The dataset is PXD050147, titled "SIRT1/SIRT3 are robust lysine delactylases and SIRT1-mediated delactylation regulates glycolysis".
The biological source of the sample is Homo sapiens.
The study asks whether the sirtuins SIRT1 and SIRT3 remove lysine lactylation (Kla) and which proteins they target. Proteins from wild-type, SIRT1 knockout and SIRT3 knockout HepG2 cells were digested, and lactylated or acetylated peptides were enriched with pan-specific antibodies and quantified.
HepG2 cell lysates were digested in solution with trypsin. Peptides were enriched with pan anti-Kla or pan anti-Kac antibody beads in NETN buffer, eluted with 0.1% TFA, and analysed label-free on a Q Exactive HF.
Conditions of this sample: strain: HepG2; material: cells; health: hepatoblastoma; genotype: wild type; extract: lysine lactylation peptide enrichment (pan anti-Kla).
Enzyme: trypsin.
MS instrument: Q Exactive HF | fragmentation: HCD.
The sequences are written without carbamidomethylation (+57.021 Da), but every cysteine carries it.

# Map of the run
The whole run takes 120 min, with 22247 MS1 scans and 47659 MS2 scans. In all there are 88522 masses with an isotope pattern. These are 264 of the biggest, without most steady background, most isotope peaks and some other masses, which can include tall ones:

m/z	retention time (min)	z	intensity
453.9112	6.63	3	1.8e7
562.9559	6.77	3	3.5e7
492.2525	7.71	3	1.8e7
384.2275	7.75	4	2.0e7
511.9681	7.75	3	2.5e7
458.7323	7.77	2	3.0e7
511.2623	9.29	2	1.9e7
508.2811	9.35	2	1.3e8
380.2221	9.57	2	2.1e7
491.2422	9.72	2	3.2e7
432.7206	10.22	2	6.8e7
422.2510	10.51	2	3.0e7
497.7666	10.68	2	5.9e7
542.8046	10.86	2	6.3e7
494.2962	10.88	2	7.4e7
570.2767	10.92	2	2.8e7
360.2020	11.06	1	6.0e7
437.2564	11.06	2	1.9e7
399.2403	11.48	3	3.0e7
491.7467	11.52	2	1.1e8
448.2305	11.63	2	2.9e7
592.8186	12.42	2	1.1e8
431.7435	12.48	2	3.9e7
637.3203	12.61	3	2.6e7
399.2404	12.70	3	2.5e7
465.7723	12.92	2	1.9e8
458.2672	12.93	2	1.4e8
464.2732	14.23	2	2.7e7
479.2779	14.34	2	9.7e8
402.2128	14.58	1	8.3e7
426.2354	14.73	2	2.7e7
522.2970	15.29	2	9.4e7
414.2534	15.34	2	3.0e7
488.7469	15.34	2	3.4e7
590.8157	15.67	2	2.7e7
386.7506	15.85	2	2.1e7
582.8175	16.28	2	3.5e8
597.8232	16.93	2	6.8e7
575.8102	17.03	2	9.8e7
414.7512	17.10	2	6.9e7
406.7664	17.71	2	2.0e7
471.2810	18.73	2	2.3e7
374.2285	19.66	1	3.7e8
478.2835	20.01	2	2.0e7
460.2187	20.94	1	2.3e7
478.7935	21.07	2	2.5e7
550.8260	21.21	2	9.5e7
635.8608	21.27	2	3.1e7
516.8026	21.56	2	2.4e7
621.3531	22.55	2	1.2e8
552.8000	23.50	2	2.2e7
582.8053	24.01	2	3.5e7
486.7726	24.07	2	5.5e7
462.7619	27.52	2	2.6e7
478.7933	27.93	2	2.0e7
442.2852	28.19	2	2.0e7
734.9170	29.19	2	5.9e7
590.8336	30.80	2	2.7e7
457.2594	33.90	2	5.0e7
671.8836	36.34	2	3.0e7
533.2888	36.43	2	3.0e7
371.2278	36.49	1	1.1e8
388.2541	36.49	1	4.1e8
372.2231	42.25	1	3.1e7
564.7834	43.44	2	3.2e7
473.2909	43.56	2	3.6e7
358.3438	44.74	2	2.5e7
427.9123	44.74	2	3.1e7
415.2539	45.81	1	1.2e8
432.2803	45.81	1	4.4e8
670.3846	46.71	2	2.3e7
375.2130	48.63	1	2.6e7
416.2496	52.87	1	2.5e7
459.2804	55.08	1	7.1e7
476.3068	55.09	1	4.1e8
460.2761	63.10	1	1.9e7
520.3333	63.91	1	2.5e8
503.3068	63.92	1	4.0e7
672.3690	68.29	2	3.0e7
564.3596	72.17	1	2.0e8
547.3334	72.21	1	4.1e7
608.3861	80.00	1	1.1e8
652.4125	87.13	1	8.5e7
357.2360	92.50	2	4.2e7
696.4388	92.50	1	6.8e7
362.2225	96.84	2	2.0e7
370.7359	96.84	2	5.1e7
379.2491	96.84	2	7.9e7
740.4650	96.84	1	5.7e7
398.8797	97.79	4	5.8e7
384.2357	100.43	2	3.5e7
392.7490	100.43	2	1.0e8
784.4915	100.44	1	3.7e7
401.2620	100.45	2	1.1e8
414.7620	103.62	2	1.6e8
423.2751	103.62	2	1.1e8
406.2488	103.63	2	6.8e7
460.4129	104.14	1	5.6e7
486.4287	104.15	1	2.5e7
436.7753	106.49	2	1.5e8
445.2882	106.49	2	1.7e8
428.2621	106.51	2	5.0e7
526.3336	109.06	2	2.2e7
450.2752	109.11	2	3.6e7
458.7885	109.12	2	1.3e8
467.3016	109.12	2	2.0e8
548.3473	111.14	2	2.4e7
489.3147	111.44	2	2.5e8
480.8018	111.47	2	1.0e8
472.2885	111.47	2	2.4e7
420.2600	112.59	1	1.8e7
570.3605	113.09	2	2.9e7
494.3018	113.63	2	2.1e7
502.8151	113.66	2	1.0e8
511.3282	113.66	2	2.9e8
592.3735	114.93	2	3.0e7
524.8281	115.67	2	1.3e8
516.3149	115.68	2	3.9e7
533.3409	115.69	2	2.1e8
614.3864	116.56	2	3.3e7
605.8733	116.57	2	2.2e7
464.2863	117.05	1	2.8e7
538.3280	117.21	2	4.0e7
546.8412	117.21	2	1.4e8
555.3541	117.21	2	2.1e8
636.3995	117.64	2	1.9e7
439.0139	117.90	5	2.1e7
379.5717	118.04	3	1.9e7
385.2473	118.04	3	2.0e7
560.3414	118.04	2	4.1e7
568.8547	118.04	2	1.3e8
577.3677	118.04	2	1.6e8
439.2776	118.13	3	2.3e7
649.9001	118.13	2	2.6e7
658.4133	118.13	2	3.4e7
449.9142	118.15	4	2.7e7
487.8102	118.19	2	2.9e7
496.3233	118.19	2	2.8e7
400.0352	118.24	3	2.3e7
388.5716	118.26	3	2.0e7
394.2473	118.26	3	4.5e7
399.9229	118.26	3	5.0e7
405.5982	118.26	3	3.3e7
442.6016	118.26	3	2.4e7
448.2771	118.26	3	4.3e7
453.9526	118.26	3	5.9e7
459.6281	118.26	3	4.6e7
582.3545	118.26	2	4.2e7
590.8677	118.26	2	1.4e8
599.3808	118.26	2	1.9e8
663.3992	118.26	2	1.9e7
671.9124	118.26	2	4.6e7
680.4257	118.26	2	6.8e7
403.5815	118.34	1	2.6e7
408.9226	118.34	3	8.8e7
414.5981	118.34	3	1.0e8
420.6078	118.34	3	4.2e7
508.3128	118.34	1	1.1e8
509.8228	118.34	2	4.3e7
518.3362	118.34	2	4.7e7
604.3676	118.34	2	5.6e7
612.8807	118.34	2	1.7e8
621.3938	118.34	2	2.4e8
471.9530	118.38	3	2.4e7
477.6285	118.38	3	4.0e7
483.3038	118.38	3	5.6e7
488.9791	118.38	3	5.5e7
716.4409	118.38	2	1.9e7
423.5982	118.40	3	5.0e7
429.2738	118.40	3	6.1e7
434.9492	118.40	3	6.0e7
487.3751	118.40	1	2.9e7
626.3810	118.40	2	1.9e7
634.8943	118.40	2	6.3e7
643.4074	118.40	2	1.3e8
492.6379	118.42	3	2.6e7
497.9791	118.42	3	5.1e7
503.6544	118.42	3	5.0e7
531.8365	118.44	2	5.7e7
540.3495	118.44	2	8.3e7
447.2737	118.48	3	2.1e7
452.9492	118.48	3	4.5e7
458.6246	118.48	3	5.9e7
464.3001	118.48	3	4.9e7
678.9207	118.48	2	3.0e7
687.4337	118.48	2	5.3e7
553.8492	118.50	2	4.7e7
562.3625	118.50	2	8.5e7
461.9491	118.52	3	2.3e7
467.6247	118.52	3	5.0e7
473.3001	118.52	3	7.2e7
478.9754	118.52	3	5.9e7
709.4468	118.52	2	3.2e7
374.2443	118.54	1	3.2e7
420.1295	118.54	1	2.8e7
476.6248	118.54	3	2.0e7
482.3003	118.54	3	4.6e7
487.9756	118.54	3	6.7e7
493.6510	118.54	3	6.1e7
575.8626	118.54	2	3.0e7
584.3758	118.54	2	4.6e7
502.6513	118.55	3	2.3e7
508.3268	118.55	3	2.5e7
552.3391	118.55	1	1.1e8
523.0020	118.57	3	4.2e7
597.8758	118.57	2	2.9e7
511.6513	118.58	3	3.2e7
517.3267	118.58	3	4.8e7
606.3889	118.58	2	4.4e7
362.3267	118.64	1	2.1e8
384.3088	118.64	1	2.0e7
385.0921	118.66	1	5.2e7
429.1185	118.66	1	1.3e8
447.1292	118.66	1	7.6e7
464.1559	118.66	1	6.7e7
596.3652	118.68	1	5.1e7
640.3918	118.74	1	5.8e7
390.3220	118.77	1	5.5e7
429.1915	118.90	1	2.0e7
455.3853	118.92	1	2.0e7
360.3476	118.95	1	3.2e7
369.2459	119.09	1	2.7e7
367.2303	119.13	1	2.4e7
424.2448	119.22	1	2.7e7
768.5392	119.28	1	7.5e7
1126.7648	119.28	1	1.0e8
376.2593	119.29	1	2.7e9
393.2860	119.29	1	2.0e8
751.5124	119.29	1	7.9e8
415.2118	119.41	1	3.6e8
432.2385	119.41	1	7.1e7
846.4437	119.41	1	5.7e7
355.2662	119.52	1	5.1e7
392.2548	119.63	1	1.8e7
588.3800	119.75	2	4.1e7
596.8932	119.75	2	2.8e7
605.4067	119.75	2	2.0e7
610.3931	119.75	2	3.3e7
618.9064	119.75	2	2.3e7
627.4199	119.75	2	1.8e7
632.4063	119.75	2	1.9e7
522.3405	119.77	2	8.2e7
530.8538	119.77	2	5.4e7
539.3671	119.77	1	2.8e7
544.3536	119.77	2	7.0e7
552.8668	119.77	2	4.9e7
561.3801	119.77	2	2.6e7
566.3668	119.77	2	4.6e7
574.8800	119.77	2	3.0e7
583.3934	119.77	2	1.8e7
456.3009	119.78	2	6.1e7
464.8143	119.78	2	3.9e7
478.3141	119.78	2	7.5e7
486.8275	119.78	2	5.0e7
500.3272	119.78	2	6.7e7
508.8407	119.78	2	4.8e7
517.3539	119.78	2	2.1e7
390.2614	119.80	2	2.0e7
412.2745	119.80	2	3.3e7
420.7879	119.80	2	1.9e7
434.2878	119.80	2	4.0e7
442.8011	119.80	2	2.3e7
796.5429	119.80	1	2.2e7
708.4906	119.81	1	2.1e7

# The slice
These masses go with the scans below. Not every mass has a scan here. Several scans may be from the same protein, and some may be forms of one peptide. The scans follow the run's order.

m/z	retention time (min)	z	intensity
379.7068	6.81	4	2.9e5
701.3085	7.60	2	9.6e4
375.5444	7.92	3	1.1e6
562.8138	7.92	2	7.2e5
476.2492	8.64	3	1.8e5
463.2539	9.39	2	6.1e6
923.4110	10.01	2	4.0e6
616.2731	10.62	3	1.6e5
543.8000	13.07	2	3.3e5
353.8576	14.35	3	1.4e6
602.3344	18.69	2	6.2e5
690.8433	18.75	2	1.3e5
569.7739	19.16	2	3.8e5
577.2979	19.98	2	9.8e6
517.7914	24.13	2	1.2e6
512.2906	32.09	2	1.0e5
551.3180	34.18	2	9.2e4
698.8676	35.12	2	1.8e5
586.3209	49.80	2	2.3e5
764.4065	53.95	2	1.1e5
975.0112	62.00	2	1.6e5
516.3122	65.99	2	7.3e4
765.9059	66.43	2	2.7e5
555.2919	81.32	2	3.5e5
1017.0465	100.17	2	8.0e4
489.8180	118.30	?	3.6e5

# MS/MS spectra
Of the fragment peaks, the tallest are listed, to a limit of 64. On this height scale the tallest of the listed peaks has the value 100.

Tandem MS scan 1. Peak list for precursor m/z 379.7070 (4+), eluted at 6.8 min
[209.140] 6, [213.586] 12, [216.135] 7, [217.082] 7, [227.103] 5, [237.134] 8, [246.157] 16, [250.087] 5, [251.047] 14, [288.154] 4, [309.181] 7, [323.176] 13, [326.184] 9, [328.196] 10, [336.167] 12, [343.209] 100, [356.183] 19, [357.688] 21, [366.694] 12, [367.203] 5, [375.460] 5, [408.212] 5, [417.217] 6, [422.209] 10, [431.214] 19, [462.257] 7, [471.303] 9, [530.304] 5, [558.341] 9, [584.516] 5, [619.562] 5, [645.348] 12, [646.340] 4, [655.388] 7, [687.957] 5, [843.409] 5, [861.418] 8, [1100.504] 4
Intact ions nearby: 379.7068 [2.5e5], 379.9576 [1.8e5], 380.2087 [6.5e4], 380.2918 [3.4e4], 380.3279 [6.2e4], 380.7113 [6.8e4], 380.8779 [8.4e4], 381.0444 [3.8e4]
Peptide: HVHAK[Lactyl]SEPSKPAR
Estimated probability: 90%
Matched peaks: a2 209.140; int(SK) 216.135; int(SE) 217.082; int(EP) 227.103; b2 237.134; y2 246.157; int(K[Lactyl]S) 288.154; b5++ 323.176; y3-NH3 326.184; y6++ 328.196; y3 343.209; b3-H2O 356.183; b6-H2O++ 357.688; b6++ 366.694; b7-H2O++ 422.209; b7++ 431.214; y4 471.303; y5 558.341; b5 645.348; y6 655.388; b7-H2O 843.409; b7 861.418

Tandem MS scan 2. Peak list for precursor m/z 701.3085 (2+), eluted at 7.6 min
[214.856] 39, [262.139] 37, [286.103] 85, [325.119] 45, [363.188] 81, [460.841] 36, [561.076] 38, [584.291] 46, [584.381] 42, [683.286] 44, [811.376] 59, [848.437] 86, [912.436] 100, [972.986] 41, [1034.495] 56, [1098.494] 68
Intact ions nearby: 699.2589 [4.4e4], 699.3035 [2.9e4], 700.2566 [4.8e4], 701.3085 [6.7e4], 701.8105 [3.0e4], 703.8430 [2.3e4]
Peptide: SSEGETM[Oxidation]TK[Lactyl]TDK
Estimated probability: 40%
Alternatives: other (60%)
Matched peaks: y2 262.139; b3-H2O 286.103; y3 363.188; y6 811.376; y7-CH4SO 848.437; y7 912.436; y9-CH4SO 1034.495; y9 1098.494

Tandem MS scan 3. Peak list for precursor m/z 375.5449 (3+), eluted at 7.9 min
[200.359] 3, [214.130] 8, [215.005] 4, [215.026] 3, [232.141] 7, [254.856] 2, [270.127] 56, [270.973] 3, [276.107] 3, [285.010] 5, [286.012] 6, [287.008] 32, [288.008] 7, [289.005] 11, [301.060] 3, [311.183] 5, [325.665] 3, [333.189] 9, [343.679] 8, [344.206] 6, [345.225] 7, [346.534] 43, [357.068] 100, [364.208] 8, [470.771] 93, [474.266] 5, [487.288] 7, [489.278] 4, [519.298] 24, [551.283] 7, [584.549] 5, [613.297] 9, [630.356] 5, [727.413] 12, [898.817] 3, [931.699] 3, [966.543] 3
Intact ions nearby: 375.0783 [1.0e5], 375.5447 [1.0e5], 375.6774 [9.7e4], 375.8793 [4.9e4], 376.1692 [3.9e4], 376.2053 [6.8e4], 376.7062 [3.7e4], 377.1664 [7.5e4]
Peptide: SPGRPPK[Lactyl]SAR
Estimated probability: 85%
Alternatives: other (15%)
Matched peaks: int(PGR) 311.183; y3 333.189; y9+++ 346.534; y6++ 364.208; y8++ 470.771; y9++ 519.298; y5 630.356; y6 727.413

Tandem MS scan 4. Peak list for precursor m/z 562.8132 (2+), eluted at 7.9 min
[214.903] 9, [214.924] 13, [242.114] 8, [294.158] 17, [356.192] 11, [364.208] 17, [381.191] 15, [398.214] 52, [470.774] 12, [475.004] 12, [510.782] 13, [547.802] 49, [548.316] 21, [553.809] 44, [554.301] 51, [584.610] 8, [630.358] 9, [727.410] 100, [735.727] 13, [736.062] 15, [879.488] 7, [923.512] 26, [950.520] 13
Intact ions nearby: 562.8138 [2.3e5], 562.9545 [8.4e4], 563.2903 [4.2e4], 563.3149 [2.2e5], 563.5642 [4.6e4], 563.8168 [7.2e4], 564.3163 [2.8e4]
Same neutral mass as scan 3, at another charge and at about the same time. The peaks in common include scan 3's y5, y6, y6++ and y8++.
Peptide: SPGRPPK[Lactyl]SAR
Estimated probability: 70%
Alternatives: other (30%)
Matched peaks: b3 242.114; y6++ 364.208; b4-NH3 381.191; b4 398.214; y8++ 470.774; y9-NH3++ 510.782; precursor-H2O++ 553.809; precursor-NH3++ 554.301; y5 630.358; y6 727.410; y8-NH3 923.512

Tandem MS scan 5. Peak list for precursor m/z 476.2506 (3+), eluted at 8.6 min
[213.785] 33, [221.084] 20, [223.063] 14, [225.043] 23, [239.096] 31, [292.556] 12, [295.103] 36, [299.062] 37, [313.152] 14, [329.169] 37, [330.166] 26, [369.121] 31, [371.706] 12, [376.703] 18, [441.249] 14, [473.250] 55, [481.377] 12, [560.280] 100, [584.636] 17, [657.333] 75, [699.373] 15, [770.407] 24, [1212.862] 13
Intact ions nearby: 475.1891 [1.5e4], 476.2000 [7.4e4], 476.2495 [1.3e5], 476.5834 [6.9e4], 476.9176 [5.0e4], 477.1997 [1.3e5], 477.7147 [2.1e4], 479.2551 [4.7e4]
Peptide: K[Lactyl]EKPGSAPSGGPSR
Estimated probability: 35%
Alternatives: KEK[Lactyl]PGSAPSGGPSR (5%); other (60%)
Positional isomers that this scan does not fully resolve.
Matched peaks (top candidate): int(PGSA) 313.152; y7++ 329.169; b2 330.166; b7-H2O++ 376.703; y5 473.250; y6 560.280; y7 657.333; b6 699.373; b7 770.407

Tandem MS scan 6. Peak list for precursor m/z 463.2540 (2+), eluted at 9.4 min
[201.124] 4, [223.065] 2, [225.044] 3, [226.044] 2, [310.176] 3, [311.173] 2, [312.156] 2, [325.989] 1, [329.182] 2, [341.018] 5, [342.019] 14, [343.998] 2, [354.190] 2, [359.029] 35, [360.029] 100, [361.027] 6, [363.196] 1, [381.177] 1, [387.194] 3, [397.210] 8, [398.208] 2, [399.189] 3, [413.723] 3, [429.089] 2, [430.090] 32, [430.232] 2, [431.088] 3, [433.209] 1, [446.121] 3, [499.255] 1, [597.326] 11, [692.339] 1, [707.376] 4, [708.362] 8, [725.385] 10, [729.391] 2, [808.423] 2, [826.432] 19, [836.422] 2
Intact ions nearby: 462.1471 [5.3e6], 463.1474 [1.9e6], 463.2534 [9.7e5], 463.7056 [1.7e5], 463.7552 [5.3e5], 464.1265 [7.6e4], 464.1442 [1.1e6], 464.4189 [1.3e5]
Peptide: VTQK[Lactyl]SYK
Estimated probability: 75%
Alternatives: other (25%)
Matched peaks: b2 201.124; y2 310.176; b3-H2O 311.173; b3-NH3 312.156; b3 329.182; y5-H2O++ 354.190; y5++ 363.196; y3 397.210; y6++ 413.723; int(TQK[Lactyl]) 430.232; y4 597.326; y5-H2O 707.376; y5-NH3 708.362; y5 725.385; y6-H2O 808.423; y6 826.432

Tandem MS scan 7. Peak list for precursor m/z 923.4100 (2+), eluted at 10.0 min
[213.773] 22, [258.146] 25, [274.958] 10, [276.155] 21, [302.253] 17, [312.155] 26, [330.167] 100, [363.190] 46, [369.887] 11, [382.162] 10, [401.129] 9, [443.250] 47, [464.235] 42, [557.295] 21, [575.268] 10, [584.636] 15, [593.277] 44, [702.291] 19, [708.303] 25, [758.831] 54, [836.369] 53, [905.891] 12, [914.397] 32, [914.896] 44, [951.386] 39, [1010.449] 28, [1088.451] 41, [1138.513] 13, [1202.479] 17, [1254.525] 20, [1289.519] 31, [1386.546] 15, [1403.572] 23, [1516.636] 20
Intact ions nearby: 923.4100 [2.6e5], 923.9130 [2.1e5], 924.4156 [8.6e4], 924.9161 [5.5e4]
Peptide: K[Lactyl]ELNSNHDGADETSEK
Estimated probability: 80%
Alternatives: EK[Lactyl]LNSNHDGADETSEK (10%)
The order of two neighbouring residues is in doubt.
Matched peaks (top candidate): y2-H2O 258.146; y2 276.155; b2-H2O 312.155; b2 330.167; y3 363.190; b3 443.250; y4 464.235; b4 557.295; y5-H2O 575.268; y5 593.277; y13++ 702.291; y6 708.303; y14++ 758.831; y8 836.369; precursor-H2O++ 914.397; precursor-NH3++ 914.896; y9 951.386; b8 1010.449; y10 1088.451; b10 1138.513; y11 1202.479; y12 1289.519; y13-NH3 1386.546; y13 1403.572; y14 1516.636

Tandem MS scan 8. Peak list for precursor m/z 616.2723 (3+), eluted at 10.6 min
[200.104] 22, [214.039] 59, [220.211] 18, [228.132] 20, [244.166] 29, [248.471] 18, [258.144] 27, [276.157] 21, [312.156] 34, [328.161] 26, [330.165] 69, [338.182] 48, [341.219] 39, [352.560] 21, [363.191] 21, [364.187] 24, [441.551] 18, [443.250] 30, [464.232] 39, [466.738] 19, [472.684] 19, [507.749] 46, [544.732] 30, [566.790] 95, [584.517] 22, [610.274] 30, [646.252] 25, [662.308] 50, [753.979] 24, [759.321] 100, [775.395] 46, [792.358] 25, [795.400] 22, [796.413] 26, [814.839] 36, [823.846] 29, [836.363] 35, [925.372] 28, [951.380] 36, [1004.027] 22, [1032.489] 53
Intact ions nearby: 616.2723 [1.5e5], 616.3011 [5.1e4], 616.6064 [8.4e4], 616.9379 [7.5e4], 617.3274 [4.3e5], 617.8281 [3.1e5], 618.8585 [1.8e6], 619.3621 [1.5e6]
Peptide: K[Lactyl]ELNSN[Deamidated]HDGADETSEK
Estimated probability: 45%
Alternatives: K[Lactyl]ELN[Deamidated]SNHDGADETSEK (40%)
Matched peaks (top candidate): y2-H2O 258.144; y2 276.157; b2-H2O 312.156; b2 330.165; y3 363.191; b3 443.250; y4 464.232; y10++ 544.732; precursor-H2O+++ 610.274; y14++ 759.321; y15-H2O++ 814.839; y15++ 823.846; y8 836.363; y9 951.380

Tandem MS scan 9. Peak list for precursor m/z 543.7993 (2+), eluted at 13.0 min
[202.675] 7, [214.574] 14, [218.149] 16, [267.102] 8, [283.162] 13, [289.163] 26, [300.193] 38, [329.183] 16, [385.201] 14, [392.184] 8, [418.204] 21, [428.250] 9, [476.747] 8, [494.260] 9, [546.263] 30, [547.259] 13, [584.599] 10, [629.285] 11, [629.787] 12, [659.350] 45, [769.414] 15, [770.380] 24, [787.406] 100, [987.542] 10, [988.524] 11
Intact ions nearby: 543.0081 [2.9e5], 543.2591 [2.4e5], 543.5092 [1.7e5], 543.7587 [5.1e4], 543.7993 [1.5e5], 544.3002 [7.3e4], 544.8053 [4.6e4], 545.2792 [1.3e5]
Peptide: VK[Lactyl]QLQENR
Estimated probability: 90%
Matched peaks: b2-NH3 283.162; y2 289.163; b2 300.193; int(K[Lactyl]Q) 329.183; y6-H2O++ 385.201; y3 418.204; b3 428.250; y7++ 494.260; y4 546.263; y5 659.350; y6-NH3 770.380; y6 787.406

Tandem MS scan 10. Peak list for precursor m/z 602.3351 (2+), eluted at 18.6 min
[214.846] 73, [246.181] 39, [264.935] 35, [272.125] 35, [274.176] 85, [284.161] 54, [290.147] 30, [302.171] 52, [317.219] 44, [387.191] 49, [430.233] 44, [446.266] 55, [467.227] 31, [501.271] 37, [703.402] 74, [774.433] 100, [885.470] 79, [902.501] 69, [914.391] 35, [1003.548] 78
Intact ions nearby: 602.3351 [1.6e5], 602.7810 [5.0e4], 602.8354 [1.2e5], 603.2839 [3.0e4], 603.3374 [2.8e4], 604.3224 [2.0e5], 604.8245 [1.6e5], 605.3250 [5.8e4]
Peptide: K[Lactyl]TQAASVEAVK
Estimated probability: 90%
Matched peaks: y2 246.181; a2 274.176; b2-H2O 284.161; b2 302.171; y3 317.219; int(ASVE) 387.191; b3 430.233; y4 446.266; b4 501.271; y7 703.402; y8 774.433; y9-NH3 885.470; y9 902.501; y10 1003.548

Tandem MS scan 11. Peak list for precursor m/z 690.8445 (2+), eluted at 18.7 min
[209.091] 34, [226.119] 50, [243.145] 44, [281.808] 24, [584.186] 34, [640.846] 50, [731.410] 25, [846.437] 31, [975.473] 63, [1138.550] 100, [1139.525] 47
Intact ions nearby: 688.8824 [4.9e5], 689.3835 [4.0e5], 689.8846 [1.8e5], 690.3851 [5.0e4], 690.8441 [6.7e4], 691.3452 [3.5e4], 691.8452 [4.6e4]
Peptide: NKYEDEINK[Lactyl]R
Estimated probability: 35%
Alternatives: other (65%)
Matched peaks: b2-NH3 226.119; b2 243.145; y5 731.410; y6 846.437; y7 975.473; y8 1138.550

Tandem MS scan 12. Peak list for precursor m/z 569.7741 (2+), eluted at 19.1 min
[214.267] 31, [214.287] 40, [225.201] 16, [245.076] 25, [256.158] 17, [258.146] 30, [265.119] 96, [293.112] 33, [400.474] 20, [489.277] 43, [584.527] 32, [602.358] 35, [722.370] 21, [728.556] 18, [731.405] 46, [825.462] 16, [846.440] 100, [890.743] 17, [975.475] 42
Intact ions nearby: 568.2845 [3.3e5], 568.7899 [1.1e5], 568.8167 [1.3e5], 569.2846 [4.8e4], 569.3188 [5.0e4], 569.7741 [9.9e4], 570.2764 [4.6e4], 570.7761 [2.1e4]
Peptide: YEDEINK[Lactyl]R
Estimated probability: 75%
Alternatives: other (25%)
Matched peaks: int(ED) 245.076; a2 265.119; b2 293.112; y3 489.277; y4 602.358; y5 731.405; y6 846.440; y7 975.475

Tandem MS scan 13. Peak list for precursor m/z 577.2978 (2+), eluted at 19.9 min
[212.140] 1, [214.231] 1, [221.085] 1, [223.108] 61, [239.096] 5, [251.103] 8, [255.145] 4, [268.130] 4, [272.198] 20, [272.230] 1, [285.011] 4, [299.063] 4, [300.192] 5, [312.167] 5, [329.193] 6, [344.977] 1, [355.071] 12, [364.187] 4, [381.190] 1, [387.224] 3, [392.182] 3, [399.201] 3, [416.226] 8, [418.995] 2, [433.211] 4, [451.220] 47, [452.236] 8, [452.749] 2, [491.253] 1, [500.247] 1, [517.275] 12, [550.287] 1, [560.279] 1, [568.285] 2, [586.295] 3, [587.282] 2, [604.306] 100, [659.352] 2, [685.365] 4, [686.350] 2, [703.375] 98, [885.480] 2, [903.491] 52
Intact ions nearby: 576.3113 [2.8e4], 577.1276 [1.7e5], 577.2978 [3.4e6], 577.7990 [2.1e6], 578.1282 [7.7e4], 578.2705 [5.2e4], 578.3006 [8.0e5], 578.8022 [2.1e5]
Peptide: SYK[Lactyl]VSTSGPR
Estimated probability: 90%
Matched peaks: a2 223.108; b2 251.103; y2-NH3 255.145; int(K[Lactyl]V-CO) 272.198; int(K[Lactyl]V) 300.192; y3-NH3 312.167; y3 329.193; int(YK[Lactyl]) 364.187; int(K[Lactyl]VS) 387.224; y4-NH3 399.201; y4 416.226; b3-H2O 433.211; b3 451.220; y5-NH3 500.247; y5 517.275; b4 550.287; y6-H2O 586.295; y6-NH3 587.282; y6 604.306; y7-H2O 685.365; y7-NH3 686.350; y7 703.375; y8-H2O 885.480; y8 903.491

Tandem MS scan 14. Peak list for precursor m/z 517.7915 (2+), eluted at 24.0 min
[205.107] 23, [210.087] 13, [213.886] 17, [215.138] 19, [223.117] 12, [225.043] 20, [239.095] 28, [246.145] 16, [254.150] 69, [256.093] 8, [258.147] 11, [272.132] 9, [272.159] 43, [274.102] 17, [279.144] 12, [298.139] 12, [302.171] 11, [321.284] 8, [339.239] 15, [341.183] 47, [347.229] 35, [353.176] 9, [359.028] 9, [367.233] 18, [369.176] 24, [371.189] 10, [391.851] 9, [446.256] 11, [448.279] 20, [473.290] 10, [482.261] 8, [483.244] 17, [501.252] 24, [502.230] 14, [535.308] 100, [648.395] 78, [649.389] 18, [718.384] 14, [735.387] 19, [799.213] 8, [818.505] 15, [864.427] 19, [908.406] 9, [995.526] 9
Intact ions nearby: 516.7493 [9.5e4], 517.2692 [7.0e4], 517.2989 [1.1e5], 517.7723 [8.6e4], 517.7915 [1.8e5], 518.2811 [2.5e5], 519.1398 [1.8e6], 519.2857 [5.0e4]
Peptide: ESGLISTK[Lactyl]K
Estimated probability: 60%
Alternatives: ESGLISTKK[Lactyl] (10%); other (30%)
Positional isomers that this scan does not fully resolve.
Matched peaks (top candidate): b3-H2O 256.093; int(SGL) 258.147; b3 274.102; int(IST) 302.171; y2 347.229; b4-H2O 369.176; y3 448.279; b5-H2O 482.261; y4 535.308; y5 648.395; y7 818.505

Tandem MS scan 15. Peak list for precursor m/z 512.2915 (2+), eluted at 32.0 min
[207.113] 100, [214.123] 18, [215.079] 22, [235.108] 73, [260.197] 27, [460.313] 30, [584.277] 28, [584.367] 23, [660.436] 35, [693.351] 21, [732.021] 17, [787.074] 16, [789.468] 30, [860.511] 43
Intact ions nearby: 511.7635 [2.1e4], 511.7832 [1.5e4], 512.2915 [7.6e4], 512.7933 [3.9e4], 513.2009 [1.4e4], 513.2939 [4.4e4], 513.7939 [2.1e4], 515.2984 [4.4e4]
Peptide: YAETVK[Lactyl]LK
Estimated probability: 90%
Matched peaks: a2 207.113; b2 235.108; y2 260.197; y3 460.313; y5 660.436; y6 789.468; y7 860.511

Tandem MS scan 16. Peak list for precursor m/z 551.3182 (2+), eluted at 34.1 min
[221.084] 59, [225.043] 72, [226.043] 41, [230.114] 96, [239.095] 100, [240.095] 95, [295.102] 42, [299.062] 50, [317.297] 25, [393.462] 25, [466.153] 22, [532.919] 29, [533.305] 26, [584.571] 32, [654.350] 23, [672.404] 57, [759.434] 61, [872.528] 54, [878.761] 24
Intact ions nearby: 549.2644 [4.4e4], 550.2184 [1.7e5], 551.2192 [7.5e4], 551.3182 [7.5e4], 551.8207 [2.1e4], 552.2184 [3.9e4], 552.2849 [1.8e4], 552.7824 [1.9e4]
Peptide: TQLSPSIK[Lactyl]R
Estimated probability: 40%
Alternatives: other (60%)
Matched peaks: b2 230.114; y5 672.404; y6 759.434; y7 872.528

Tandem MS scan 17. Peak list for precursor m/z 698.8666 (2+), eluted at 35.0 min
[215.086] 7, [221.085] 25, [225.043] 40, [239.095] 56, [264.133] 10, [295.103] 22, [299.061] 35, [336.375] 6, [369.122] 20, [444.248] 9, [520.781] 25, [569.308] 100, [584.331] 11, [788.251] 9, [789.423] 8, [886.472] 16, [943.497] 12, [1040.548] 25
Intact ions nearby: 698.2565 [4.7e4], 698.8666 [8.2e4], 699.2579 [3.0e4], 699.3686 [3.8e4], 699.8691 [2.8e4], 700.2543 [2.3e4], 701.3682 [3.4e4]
Peptide: TASPPGPPPYGK[Lactyl]R
Estimated probability: 35%
Alternatives: other (65%)
Matched peaks: y9++ 520.781; y10++ 569.308; y6 789.423; y7 886.472; y8 943.497; y9 1040.548

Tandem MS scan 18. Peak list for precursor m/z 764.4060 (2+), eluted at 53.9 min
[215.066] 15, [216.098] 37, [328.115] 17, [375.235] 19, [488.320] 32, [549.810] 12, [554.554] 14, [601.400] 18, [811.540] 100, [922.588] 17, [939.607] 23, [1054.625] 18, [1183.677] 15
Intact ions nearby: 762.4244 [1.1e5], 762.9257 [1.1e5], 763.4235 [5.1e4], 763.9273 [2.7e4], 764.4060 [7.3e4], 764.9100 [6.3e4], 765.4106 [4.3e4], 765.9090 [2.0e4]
Peptide: SQEEDQPIIIK[Lactyl]R
Estimated probability: 90%
Matched peaks: b2 216.098; b3-NH3 328.115; y2 375.235; y3 488.320; y4 601.400; y6 811.540; y7 939.607; y8 1054.625; y9 1183.677

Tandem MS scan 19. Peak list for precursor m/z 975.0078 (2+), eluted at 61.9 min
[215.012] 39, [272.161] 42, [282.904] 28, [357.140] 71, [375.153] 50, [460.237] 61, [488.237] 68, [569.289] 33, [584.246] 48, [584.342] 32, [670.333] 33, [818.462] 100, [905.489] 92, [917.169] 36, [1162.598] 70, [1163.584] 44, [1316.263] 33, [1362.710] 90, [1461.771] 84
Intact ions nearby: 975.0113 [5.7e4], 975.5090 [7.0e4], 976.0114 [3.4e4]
Peptide: TDTGIVTVEQSPSSSK[Lactyl]LK
Estimated probability: 35%
Alternatives: other (65%)
Matched peaks: int(TGI) 272.161; b4-H2O 357.140; b4 375.153; a5 460.237; b5 488.237; b6-H2O 569.289; b7-H2O 670.333; y7 818.462; y8 905.489; y10 1162.598; y12 1362.710; y13 1461.771

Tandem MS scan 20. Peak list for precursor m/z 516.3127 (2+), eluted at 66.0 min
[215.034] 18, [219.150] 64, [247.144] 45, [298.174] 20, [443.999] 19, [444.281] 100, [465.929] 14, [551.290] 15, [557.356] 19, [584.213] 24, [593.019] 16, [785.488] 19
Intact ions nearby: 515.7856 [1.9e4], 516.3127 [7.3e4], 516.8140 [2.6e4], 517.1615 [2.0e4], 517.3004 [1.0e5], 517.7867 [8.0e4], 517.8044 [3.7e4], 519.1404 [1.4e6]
Peptide: VFVEIPK[Lactyl]K
Estimated probability: 35%
Alternatives: other (65%)
Matched peaks: a2 219.150; b2 247.144; int(PK[Lactyl]) 298.174; y3 444.281; y4 557.356; y6 785.488

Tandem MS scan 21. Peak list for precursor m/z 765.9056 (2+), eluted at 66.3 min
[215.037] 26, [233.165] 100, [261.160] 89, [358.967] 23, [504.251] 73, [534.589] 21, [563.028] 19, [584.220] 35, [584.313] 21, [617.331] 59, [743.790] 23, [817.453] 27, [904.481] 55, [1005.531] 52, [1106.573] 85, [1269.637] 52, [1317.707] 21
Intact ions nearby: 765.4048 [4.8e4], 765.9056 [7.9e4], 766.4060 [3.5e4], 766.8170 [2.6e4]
Peptide: LFYTTSK[Lactyl]LGTGNR as its M+1 isotope
Estimated probability: 90%
Matched peaks: a2 233.165; b2 261.160; y5 504.251; y6 617.331; y7 817.453; y8 904.481; y9 1005.531; y10 1106.573; y11 1269.637

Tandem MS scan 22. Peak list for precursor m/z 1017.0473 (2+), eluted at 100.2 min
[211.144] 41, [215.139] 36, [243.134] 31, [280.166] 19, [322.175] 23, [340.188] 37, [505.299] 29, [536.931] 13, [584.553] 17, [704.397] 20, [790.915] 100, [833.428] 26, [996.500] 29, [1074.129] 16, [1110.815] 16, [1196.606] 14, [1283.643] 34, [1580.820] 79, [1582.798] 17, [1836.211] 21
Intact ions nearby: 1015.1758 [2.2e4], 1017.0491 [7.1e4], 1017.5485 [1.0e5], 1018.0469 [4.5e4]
Peptide: EIPLPSLSK[Lactyl]YEAQGSLTK
Estimated probability: 90%
Matched peaks: int(IP) 211.144; a2 215.139; b2 243.134; b3-H2O 322.175; b3 340.188; y5 505.299; y7 704.397; y14++ 790.915; y8 833.428; y9 996.500; y10 1196.606; y11 1283.643; y14 1580.820

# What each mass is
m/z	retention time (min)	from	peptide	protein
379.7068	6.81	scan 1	HVHAK[Lactyl]SEPSKPAR	BOD1L1
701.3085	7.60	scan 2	SSEGETM[Oxidation]TK[Lactyl]TDK (only a guess)	TRPS1, if the peptide is right
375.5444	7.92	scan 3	SPGRPPK[Lactyl]SAR	LBR
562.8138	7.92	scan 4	SPGRPPK[Lactyl]SAR (uncertain)	LBR, if the peptide is right
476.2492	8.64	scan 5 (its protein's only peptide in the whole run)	K[Lactyl]EKPGSAPSGGPSR (only a guess)	BRD3, if the peptide is right (rests on one peptide)
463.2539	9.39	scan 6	VTQK[Lactyl]SYK (uncertain)	KRT8 (or a close relative), if the peptide is right
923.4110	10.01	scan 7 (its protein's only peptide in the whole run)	K[Lactyl]ELNSNHDGADETSEK (uncertain)	SET, if the peptide is right (rests on one peptide)
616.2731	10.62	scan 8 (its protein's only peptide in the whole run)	K[Lactyl]ELNSN[Deamidated]HDGADETSEK (uncertain)	SET (rests on one peptide)
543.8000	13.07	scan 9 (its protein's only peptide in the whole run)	VK[Lactyl]QLQENR	DHX37 (rests on one peptide)
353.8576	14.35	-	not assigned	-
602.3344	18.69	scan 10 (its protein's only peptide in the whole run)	K[Lactyl]TQAASVEAVK	POLD2 (rests on one peptide)
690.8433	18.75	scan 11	NKYEDEINK[Lactyl]R (only a guess)	KRT8 (or a close relative), if the peptide is right
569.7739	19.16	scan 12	YEDEINK[Lactyl]R (uncertain)	KRT8 (or a close relative), if the peptide is right
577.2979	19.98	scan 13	SYK[Lactyl]VSTSGPR	KRT8 (or a close relative)
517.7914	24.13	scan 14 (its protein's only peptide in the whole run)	ESGLISTK[Lactyl]K (uncertain)	PAK1IP1, if the peptide is right (rests on one peptide)
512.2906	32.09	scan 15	YAETVK[Lactyl]LK	BOD1L1
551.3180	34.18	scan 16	TQLSPSIK[Lactyl]R (only a guess)	BOD1L1, if the peptide is right
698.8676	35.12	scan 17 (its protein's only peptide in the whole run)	TASPPGPPPYGK[Lactyl]R (only a guess)	ATN1, if the peptide is right (rests on one peptide)
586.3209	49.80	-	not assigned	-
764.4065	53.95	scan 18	SQEEDQPIIIK[Lactyl]R	BOD1L1
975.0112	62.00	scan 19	TDTGIVTVEQSPSSSK[Lactyl]LK (only a guess)	BOD1L1, if the peptide is right
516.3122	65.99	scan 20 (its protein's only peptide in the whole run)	VFVEIPK[Lactyl]K (only a guess)	GZF1, if the peptide is right (rests on one peptide)
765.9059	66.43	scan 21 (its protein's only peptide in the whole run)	LFYTTSK[Lactyl]LGTGNR as its M+1 isotope	DHX37 (rests on one peptide)
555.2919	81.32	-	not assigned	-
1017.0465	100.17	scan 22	EIPLPSLSK[Lactyl]YEAQGSLTK	TRPS1
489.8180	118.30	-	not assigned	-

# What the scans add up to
- Scans 1, 15 and 18: 3 peptides of Biorientation of chromosomes in cell division protein 1-like 1 (BOD1L1, Q8NFC6). These scans cover residues 620-632, 1451-1458 and 2862-2873 of its 3051 residues. Scans 16 and 19 may belong here too.
- Scans 9 and 21: 2 peptides of Probable ATP-dependent RNA helicase DHX37 (DHX37, Q8IY37). These scans cover residues 112-124 and 756-763 of its 1157 residues.